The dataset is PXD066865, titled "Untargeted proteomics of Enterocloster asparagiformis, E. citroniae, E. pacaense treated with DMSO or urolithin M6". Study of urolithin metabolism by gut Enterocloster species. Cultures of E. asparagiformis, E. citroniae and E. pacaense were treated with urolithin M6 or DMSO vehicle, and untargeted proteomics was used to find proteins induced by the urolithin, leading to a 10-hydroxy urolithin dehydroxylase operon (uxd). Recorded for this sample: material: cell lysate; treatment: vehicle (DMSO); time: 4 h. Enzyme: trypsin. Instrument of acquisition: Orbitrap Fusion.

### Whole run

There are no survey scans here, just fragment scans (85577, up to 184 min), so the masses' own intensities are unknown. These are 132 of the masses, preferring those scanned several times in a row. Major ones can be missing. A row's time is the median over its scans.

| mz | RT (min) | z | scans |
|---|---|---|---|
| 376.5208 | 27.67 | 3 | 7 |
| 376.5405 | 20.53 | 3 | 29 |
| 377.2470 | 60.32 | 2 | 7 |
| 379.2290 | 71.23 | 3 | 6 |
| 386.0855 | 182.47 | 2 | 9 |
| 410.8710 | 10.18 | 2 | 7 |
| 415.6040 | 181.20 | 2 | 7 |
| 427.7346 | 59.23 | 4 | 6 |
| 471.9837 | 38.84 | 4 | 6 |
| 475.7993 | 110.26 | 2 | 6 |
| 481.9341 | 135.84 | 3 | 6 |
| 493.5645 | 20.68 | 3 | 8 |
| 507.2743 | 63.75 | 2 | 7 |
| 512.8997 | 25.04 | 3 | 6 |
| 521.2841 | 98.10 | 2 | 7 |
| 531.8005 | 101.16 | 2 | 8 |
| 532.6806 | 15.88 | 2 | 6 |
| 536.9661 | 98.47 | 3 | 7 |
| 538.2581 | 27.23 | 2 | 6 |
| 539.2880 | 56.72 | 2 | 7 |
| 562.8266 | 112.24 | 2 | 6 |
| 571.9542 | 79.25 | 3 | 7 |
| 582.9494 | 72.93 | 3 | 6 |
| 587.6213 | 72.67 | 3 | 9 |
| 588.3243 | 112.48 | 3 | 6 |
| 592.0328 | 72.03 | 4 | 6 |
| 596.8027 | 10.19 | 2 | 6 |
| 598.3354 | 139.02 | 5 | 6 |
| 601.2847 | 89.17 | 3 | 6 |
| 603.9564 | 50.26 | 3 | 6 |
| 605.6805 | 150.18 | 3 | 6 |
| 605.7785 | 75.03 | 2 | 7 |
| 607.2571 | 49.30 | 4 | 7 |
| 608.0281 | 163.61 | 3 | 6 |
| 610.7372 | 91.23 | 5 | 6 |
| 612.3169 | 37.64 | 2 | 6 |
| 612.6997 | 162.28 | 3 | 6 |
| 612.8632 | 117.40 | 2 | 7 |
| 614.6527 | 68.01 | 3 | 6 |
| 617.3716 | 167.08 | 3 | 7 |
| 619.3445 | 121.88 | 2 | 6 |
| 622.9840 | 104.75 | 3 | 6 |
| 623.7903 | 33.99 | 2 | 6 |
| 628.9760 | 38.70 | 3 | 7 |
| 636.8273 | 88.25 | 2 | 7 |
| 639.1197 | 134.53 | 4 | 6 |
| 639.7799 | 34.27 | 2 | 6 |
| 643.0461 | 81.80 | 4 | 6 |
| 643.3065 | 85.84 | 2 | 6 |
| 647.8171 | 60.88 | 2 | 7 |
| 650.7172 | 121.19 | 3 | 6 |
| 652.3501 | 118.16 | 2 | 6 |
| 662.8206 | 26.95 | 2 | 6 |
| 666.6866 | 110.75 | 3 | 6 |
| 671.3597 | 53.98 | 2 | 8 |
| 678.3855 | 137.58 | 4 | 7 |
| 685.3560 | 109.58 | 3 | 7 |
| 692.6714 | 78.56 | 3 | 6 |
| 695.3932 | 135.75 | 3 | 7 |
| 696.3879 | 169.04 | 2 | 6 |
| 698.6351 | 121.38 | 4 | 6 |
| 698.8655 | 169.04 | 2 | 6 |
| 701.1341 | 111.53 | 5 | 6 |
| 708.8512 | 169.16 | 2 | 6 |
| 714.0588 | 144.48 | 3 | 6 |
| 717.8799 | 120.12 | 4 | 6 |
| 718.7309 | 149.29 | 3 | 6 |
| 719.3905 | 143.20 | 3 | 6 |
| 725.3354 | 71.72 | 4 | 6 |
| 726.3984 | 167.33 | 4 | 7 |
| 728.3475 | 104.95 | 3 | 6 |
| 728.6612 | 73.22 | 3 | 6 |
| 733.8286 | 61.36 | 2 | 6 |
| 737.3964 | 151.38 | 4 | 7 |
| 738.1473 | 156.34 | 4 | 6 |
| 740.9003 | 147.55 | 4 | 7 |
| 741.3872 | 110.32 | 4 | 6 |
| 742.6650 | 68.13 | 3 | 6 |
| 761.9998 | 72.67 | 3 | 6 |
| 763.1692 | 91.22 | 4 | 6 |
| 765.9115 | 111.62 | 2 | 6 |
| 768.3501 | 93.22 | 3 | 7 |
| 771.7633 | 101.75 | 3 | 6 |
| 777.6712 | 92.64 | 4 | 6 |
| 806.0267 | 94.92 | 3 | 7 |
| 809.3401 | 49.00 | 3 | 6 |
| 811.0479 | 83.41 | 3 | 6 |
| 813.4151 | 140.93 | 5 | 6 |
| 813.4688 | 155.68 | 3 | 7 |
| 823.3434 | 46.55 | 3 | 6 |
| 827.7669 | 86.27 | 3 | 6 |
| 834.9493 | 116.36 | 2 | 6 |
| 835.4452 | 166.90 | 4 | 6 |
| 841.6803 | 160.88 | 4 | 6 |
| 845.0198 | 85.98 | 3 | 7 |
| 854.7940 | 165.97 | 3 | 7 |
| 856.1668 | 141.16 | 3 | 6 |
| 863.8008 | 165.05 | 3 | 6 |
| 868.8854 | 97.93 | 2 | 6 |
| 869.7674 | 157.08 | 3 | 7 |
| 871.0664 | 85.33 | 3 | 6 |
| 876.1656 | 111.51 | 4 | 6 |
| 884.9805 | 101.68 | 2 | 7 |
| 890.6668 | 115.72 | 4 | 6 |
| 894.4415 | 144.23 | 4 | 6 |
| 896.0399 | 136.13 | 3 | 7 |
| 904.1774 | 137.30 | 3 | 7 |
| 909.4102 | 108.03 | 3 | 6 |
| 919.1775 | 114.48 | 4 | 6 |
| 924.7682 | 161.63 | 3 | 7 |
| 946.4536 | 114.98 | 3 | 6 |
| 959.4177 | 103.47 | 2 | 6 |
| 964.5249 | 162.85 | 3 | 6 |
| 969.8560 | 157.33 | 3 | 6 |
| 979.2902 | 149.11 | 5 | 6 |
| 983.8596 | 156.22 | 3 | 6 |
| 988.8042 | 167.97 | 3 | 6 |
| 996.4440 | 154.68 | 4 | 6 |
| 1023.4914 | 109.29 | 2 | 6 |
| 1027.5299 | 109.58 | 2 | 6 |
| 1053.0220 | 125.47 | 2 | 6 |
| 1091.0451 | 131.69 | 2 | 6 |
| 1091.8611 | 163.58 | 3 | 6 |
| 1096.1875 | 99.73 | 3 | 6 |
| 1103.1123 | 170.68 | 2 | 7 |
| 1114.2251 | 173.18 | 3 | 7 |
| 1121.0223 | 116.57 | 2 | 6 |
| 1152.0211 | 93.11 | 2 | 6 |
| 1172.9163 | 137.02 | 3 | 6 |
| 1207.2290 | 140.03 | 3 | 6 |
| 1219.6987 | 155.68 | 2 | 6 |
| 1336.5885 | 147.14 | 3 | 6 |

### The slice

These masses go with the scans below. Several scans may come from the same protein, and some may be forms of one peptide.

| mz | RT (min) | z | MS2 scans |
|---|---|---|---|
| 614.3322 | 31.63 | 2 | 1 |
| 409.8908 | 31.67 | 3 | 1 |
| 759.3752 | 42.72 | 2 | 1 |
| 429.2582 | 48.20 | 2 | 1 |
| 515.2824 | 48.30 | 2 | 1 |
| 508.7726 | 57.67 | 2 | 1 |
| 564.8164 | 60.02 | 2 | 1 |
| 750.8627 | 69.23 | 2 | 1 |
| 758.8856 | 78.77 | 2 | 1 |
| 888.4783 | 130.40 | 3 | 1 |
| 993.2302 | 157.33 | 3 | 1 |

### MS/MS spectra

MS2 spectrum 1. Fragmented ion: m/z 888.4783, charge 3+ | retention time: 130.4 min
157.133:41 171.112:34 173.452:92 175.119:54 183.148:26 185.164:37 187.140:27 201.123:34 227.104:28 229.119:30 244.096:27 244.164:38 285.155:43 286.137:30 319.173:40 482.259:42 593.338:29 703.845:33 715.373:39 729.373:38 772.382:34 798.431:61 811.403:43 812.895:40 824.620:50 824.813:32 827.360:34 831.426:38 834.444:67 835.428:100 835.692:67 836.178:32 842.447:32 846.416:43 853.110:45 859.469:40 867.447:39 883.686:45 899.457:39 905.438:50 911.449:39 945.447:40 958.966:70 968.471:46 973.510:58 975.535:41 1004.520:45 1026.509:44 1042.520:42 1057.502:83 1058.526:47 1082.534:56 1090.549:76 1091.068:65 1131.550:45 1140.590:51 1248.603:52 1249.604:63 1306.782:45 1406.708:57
Explained peaks: b2+ = 171.112, y1+ = 175.119, b3+ = 285.155, y3+ = 319.173, y8-NH3+ = 842.447, y8+ = 859.469, y9+ = 973.510, y20++ = 1090.549, y12+ = 1248.603, y12+ 13C = 1249.604
Sequence: LGNVVYNSIKNVLSSTNQADIISGR as its M+1 isotope
Estimated confidence: 0.85
Close rivals: n/a
Protein: Protein HflC (ABID13_000479, A0AA41FET3, Enterocloster citroniae)

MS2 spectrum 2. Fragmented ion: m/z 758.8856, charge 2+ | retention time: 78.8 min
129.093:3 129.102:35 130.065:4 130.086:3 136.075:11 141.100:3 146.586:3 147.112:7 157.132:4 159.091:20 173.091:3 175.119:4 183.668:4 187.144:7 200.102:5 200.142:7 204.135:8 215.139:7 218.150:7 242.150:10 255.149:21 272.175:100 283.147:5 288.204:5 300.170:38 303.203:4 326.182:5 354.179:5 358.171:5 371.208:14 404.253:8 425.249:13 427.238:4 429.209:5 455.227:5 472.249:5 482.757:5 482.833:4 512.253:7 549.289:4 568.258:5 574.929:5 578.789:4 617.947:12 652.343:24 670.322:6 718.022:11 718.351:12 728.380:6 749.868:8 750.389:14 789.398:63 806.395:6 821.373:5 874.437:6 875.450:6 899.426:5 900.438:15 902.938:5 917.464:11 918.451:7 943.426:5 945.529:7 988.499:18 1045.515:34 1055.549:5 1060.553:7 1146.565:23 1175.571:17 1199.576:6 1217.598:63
Explained peaks: none
Sequence: no reliable match

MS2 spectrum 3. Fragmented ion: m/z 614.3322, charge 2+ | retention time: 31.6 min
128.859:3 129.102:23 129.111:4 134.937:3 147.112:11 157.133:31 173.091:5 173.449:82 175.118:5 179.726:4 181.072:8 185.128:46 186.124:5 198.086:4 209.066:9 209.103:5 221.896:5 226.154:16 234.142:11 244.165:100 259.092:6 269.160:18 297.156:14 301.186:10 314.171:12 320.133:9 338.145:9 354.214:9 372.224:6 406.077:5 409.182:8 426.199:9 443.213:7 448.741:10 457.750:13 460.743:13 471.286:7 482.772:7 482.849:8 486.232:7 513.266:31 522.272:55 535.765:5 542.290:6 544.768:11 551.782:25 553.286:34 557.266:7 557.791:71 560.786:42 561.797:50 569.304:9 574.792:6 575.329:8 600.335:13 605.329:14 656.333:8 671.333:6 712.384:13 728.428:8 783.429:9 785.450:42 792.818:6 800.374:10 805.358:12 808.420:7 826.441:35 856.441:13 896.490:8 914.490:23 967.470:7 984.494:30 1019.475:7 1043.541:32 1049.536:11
Explained peaks: y1-H2O+ = 129.102, y1+ = 147.112, a2+ = 157.133, b2+ = 185.128, internal-GK = 186.124, y2-H2O+ = 226.154, y2+ = 244.165, internal-EE = 259.092, b3+ = 314.171, y3-H2O+ = 354.214, y3+ = 372.224, b4+ = 443.213, y8-H2O++ = 448.741, y8++ = 457.750, y9-H2O++ = 513.266, y9++ = 522.272, y10++ = 557.791, y5+ = 600.335, p-H2O++ = 605.329, y6+ = 728.428, y7+ = 785.450, b8+ = 856.441, y8-H2O+ = 896.490, y8+ = 914.490, b9-NH3+ = 967.470, b9+ = 984.494, y9+ = 1043.541
Sequence: LAEEGKEVQPK
Estimated confidence: 0.99
Close rivals: n/a
Protein: DUF4367 domain-containing protein (CLOSTASPAR_00738, C0CUP6, [Clostridium] asparagiforme)

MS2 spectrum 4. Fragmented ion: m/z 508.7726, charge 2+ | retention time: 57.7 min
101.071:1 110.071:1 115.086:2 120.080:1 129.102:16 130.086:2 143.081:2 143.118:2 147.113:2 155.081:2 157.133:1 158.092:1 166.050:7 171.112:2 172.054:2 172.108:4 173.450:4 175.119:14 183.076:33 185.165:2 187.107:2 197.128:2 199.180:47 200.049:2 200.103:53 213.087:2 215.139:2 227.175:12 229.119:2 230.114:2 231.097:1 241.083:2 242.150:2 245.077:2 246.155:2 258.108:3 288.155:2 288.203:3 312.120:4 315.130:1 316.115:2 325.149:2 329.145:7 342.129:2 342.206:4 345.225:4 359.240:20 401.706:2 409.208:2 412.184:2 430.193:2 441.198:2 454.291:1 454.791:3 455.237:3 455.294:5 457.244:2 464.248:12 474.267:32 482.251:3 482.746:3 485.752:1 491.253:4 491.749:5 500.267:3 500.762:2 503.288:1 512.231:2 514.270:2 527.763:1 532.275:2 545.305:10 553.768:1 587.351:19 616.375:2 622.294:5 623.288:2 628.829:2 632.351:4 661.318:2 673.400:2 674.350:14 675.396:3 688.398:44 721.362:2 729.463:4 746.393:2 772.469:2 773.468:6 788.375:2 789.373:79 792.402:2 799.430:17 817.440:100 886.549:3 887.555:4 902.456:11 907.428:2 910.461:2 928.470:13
Explained peaks: imm(Q) = 101.071, y1-NH3+ = 158.092, a2+ = 172.108, y1+ = 175.119, b2-NH3+ = 183.076, internal-TI-H2O = 197.128, b2+ = 200.103, internal-ET-H2O = 213.087, internal-TI = 215.139, internal-ID = 229.119, internal-QE-CO = 230.114, internal-ET = 231.097, internal-QE = 258.108, y2+ = 288.203, b3-NH3+ = 312.120, b3+ = 329.145, y3+ = 359.240, b4-H2O+ = 412.184, b4+ = 430.193, y4-NH3+ = 457.244, y8-H2O++ = 464.248, y4+ = 474.267, y5+ = 587.351, y6+ = 688.398, y7-H2O+ = 799.430, y7+ = 817.440, y8-NH3+ = 928.470
Sequence: AQETIDAIR
Estimated confidence: 0.99
Close rivals: n/a
Protein: Uncharacterized protein (GPL26_23840, A0A3E2VC18, Enterocloster citroniae)
Probable co-eluting peptide: IIDEAEVAR/2 at m/z 508.27, with b2+ = 227.175, y2+ = 246.155, y3+ = 345.225, y5+ = 545.305, y6+ = 674.350, y7+ = 789.373, y8+ = 902.456

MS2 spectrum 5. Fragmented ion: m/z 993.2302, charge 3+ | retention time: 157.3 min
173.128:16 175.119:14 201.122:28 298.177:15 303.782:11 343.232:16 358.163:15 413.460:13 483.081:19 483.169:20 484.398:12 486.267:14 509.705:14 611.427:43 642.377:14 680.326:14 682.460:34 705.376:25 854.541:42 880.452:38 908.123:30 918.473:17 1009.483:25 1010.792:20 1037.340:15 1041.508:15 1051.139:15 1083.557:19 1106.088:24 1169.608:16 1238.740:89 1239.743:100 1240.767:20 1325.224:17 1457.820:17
Explained peaks: a2+ = 173.128, y1+ = 175.119, b2+ = 201.122, y5+ = 611.427, b6+ = 642.377, y6+ = 682.460, y8+ = 854.541, y12+ = 1238.740, y12+ 13C = 1239.743
Sequence: SILTNLQAQNPDIIFAPSSLTAAPLIIR
Estimated confidence: 0.90
Close rivals: n/a
Protein: Receptor family ligand-binding protein (CLOSTASPAR_01658, C0CXD7, [Clostridium] asparagiforme)

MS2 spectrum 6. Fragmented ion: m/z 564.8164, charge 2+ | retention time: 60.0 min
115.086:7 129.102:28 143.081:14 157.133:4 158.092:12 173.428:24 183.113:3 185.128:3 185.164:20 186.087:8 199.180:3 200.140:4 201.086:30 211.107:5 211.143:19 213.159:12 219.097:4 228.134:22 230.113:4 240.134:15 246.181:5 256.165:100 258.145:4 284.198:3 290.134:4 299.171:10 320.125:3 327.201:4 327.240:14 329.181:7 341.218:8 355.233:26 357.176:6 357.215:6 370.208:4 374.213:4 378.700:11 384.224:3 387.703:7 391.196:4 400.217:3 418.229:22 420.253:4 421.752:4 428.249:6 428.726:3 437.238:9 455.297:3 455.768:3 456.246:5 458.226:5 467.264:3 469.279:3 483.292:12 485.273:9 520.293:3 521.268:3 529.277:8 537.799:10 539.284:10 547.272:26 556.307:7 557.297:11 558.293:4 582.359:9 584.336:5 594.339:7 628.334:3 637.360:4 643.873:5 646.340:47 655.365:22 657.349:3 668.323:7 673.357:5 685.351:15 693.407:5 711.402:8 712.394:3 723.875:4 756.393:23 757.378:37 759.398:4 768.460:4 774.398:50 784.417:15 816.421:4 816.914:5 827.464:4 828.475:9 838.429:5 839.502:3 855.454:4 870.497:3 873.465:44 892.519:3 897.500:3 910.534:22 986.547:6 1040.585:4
Explained peaks: a2+ = 115.086, b2+ = 143.081, internal-AI-CO = 157.133, internal-AI = 185.128, internal-IV-CO = 185.164, internal-KA = 200.140, y2-H2O+ = 201.086, internal-IV = 213.159, y2+ = 219.097, internal-VQ = 228.134, internal-EK-H2O = 240.134, b3+ = 256.165, internal-EK = 258.145, internal-AIV = 284.198, y3+ = 290.134, internal-VQV = 327.201, a4+ = 327.240, internal-EKA = 329.181, internal-IVQ = 341.218, b4+ = 355.233, internal-QVE = 357.176, internal-VEK = 357.215, y7-H2O++ = 378.700, y7++ = 387.703, y4-H2O+ = 400.217, y4+ = 418.229, b8++ = 420.253, internal-VEKA = 428.249, y8-NH3++ = 428.726, y8++ = 437.238, a5+ = 455.297, b9++ = 455.768, internal-VQVE = 456.246, internal-EKAE = 458.226, b5+ = 483.292, internal-QVEK = 485.273, b10++ = 520.293, y5+ = 547.272, p-NH3++ = 556.307, b6+ = 582.359, y6-H2O+ = 628.334, y6+ = 646.340, b7+ = 711.402, y7-H2O+ = 756.393, y7-NH3+ = 757.378, y7+ = 774.398, b8+ = 839.502, y8-H2O+ = 855.454, y8+ = 873.465, b9-H2O+ = 892.519, b9+ = 910.534, y9+ = 986.547
Sequence: AAIVQVEKAEA
Estimated confidence: 0.99
Close rivals: n/a
Protein: Preprotein translocase subunit YajC (yajC, A0ABV1D9G3, Enterocloster hominis)

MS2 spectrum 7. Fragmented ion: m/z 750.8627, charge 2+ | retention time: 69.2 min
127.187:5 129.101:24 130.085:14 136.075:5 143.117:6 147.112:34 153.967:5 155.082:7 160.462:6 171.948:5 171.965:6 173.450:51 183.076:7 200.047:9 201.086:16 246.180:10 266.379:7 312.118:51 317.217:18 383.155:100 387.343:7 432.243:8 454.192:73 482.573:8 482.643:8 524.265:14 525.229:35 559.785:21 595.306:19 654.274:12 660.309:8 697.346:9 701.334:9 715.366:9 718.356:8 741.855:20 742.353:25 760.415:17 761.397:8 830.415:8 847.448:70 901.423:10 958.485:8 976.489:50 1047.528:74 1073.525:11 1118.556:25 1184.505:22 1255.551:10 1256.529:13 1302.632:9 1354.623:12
Explained peaks: y1-H2O+ = 129.101, y1-NH3+ = 130.085, y1+ = 147.112, a2+ = 155.082, b2+ = 183.076, internal-AE = 201.086, y2+ = 246.180, b3+ = 312.118, y3+ = 317.217, b4+ = 383.155, y4+ = 432.243, b5+ = 454.192, y10++ = 524.265, b6+ = 525.229, y11++ = 559.785, y12++ = 595.306, b7+ = 654.274, p-H2O++ = 741.855, p-NH3++ = 742.353, y7+ = 760.415, y8-NH3+ = 830.415, y8+ = 847.448, y9-H2O+ = 958.485, y9+ = 976.489, y10+ = 1047.528, y11+ = 1118.556, b12+ = 1184.505, b13+ = 1255.551, b14+ = 1354.623
Sequence: (-17.03)-QAEAAAESAEKDAVK
Estimated confidence: 0.99
Close rivals: n/a
Protein: Uncharacterized protein (GPL26_23840, A0A3E2VC18, Enterocloster citroniae)

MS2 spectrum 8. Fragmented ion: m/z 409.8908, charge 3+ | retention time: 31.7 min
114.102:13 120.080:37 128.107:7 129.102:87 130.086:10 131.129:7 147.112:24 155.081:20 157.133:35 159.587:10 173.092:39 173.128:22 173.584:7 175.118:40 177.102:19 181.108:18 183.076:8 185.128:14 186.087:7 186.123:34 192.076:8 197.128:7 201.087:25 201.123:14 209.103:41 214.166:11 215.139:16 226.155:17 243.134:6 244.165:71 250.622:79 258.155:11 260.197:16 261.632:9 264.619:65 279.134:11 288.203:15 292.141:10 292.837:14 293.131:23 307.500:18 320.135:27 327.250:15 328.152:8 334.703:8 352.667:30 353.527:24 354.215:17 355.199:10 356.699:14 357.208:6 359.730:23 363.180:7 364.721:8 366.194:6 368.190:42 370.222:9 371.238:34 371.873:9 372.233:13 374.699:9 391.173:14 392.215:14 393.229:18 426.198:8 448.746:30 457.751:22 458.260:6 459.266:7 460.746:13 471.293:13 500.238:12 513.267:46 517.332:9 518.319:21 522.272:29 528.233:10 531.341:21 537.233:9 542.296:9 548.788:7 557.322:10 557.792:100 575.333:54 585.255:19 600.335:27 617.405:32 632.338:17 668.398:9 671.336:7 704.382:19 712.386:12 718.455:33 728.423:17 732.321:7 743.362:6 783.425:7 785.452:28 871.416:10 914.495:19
The same neutral mass as scan 3, at another charge and at about the same time. Recurring here: scan 3's y1+, y2+, y5+, y7+, y8+, y8++, y9++ and y10++.
Explained peaks: y1-H2O+ = 129.102, y1-NH3+ = 130.086, y1+ = 147.112, a2+ = 157.133, b2+ = 185.128, y2-H2O+ = 226.155, y2+ = 244.165, y3-H2O+ = 354.215, y3-NH3+ = 355.199, y6++ = 364.721, y7++ = 393.229, y8-H2O++ = 448.746, y8++ = 457.751, y4+ = 471.293, b5+ = 500.238, y9-H2O++ = 513.267, y9++ = 522.272, y10-H2O++ = 548.788, y10++ = 557.792, y5+ = 600.335, y7+ = 785.452, y8+ = 914.495
Sequence: LAEEGKEVQPK
Estimated confidence: 0.99
Close rivals: n/a
Protein: DUF4367 domain-containing protein (CLOSTASPAR_00738, C0CUP6, [Clostridium] asparagiforme)

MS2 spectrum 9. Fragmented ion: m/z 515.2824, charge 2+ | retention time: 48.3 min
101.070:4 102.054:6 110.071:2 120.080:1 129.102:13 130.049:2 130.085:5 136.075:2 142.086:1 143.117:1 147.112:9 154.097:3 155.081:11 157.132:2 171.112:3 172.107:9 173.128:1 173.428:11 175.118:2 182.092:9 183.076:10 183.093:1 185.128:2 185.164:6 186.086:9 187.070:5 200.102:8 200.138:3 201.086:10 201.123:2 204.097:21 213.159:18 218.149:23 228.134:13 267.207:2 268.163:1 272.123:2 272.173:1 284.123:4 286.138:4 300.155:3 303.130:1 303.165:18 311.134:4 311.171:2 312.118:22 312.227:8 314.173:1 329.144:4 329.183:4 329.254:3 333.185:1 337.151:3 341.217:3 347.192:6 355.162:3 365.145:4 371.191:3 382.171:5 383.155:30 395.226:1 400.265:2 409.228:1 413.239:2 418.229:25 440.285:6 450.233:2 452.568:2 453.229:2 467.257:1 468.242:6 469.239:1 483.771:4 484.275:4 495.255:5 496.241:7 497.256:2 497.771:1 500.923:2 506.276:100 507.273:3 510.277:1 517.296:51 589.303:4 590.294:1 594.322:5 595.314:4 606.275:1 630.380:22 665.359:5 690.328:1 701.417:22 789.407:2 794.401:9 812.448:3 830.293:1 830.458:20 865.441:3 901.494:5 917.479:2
Explained peaks: a1+ = 101.070, imm(E) = 102.054, y1-H2O+ = 129.102, y1-NH3+ = 130.085, internal-VA-CO = 143.117, y1+ = 147.112, internal-AI-CO = 157.132, internal-VA = 171.112, a2+ = 172.107, b2-H2O+ = 182.092, b2-NH3+ = 183.076, b2-H2O+ 13C = 183.093, internal-AI = 185.128, internal-IV-CO = 185.164, b2+ = 200.102, y2-H2O+ = 200.138, internal-AE = 201.086, y2-NH3+ = 201.123, internal-IV = 213.159, y2+ = 218.149, internal-AEA = 272.123, internal-VAE = 300.155, b3-H2O+ = 311.134, b3-NH3+ = 312.118, internal-EAI = 314.173, b3+ = 329.144, y3-H2O+ = 329.183, y3+ = 347.192, internal-VAEA = 371.191, b4-H2O+ = 382.171, b4-NH3+ = 383.155, internal-EAIV = 413.239, y4+ = 418.229, b5-H2O+ = 495.255, b5-NH3+ = 496.241, p-H2O++ = 506.276, y5+ = 517.296, b6-H2O+ = 594.322, y6+ = 630.380, b7-H2O+ = 665.359, y7+ = 701.417, b8-H2O+ = 794.401, y8-H2O+ = 812.448, y8+ = 830.458, b9-H2O+ = 865.441, y9+ = 901.494
Sequence: QAEAIVAEAK
Estimated confidence: 0.99
Close rivals: n/a
Protein: Uncharacterized protein (GPL26_23840, A0A3E2VC18, Enterocloster citroniae)

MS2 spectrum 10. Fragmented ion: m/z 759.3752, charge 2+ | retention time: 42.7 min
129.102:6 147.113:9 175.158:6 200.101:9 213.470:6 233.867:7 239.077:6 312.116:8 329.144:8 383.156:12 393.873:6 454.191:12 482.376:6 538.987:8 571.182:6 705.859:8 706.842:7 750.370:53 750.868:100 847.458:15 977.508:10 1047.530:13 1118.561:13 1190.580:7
Compared with scan 7, the neutral mass is about 17.02 Da heavier. The peaks in common include that scan's y1+, y8+, y10+ and y11+. Shifted by that mass: scan 7's b2+ to 200.101, b3+ to 329.144.
Explained peaks: y1-H2O+ = 129.102, y1+ = 147.113, b2+ = 200.101, b3-NH3+ = 312.116, b3+ = 329.144, b4-NH3+ = 383.156, b5-NH3+ = 454.191, p-H2O++ = 750.370, p-NH3++ = 750.868, y8+ = 847.458, y10+ = 1047.530, y11+ = 1118.561
Sequence: QAEAAAESAEKDAVK
Estimated confidence: 0.90
Close rivals: n/a
Protein: Uncharacterized protein (GPL26_23840, A0A3E2VC18, Enterocloster citroniae)

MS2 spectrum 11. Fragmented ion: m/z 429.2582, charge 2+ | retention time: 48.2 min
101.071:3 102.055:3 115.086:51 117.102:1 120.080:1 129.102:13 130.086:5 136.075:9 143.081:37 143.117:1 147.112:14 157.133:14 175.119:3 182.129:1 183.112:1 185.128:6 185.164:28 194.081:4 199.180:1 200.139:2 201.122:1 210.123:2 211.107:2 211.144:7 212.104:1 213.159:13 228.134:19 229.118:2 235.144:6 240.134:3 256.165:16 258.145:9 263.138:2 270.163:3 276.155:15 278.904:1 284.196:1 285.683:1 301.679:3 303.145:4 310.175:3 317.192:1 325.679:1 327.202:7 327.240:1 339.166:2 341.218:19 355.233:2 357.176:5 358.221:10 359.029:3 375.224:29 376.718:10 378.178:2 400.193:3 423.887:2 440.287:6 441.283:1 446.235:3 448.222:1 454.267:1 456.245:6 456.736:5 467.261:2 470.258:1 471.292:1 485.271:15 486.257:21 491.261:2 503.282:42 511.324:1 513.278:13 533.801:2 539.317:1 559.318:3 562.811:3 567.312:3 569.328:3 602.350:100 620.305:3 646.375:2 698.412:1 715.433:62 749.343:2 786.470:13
Compared with scan 6, the neutral mass is about 271.12 Da lighter. The peaks in common include scan 6's b2+, b3+ and b4+. Shifted by that mass: that scan's y4+ to 147.112 (y1+ here), y5+ to 276.155 (y2+ here), y6+ to 375.224 (y3+ here), y7+ to 503.282 (y4+ here), y8+ to 602.350 (y5+ here).
Explained peaks: imm(Q) = 101.071, imm(E) = 102.055, a2+ = 115.086, y1-H2O+ = 129.102, y1-NH3+ = 130.086, b2+ = 143.081, y1+ = 147.112, internal-AI-CO = 157.133, internal-AI = 185.128, internal-IV-CO = 185.164, internal-VQ-CO = 200.139, internal-VE-CO = 201.122, internal-VE-H2O = 211.107, internal-IV = 213.159, internal-VQ = 228.134, internal-VE = 229.118, b3+ = 256.165, y2-H2O+ = 258.145, y2+ = 276.155, internal-AIV = 284.196, y5++ = 301.679, internal-VQV = 327.202, a4+ = 327.240, internal-QVE-H2O = 339.166, internal-IVQ = 341.218, b4+ = 355.233, internal-QVE = 357.176, y6++ = 358.221, y3+ = 375.224, internal-IVQV = 440.287, internal-VQVE = 456.245, y4-H2O+ = 485.271, y4-NH3+ = 486.257, y4+ = 503.282, y5+ = 602.350, y6-NH3+ = 698.412, y6+ = 715.433, y7+ = 786.470
Sequence: AAIVQVEK
Estimated confidence: 0.99
Close rivals: n/a
Protein: Preprotein translocase subunit YajC (yajC, A0ABV1D9G3, Enterocloster hominis)

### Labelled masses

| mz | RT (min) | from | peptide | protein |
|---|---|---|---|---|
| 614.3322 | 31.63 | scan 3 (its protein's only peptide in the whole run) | LAEEGKEVQPK | DUF4367 domain-containing protein (C0CUP6) (rests on one peptide) |
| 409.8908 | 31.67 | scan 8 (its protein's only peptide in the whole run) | LAEEGKEVQPK | DUF4367 domain-containing protein (C0CUP6) (rests on one peptide) |
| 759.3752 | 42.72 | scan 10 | QAEAAAESAEKDAVK | Uncharacterized protein (A0A3E2VC18) |
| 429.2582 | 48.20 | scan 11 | AAIVQVEK | yajC |
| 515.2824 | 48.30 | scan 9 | QAEAIVAEAK | Uncharacterized protein (A0A3E2VC18) |
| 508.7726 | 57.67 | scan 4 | AQETIDAIR | Uncharacterized protein (A0A3E2VC18) |
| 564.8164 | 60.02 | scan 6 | AAIVQVEKAEA | yajC |
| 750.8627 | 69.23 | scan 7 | (-17.03)-QAEAAAESAEKDAVK | Uncharacterized protein (A0A3E2VC18) |
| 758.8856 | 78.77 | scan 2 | not assigned | - |
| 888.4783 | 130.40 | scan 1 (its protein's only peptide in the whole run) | LGNVVYNSIKNVLSSTNQADIISGR as its M+1 isotope | Protein HflC (A0AA41FET3) (rests on one peptide) |
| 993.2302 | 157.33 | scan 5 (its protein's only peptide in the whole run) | SILTNLQAQNPDIIFAPSSLTAAPLIIR | Receptor family ligand-binding protein (C0CXD7) (rests on one peptide) |

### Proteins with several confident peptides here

- Scans 4, 7, 9 and 10: 3 peptides of Uncharacterized protein (GPL26_23840, A0A3E2VC18, Enterocloster citroniae). These scans cover residues 2-35 of its 102 residues.
- Scans 6 and 11: 2 peptides of Preprotein translocase subunit YajC (yajC, A0ABV1D9G3, Enterocloster hominis). These scans cover residues 83-93 of its 93 residues.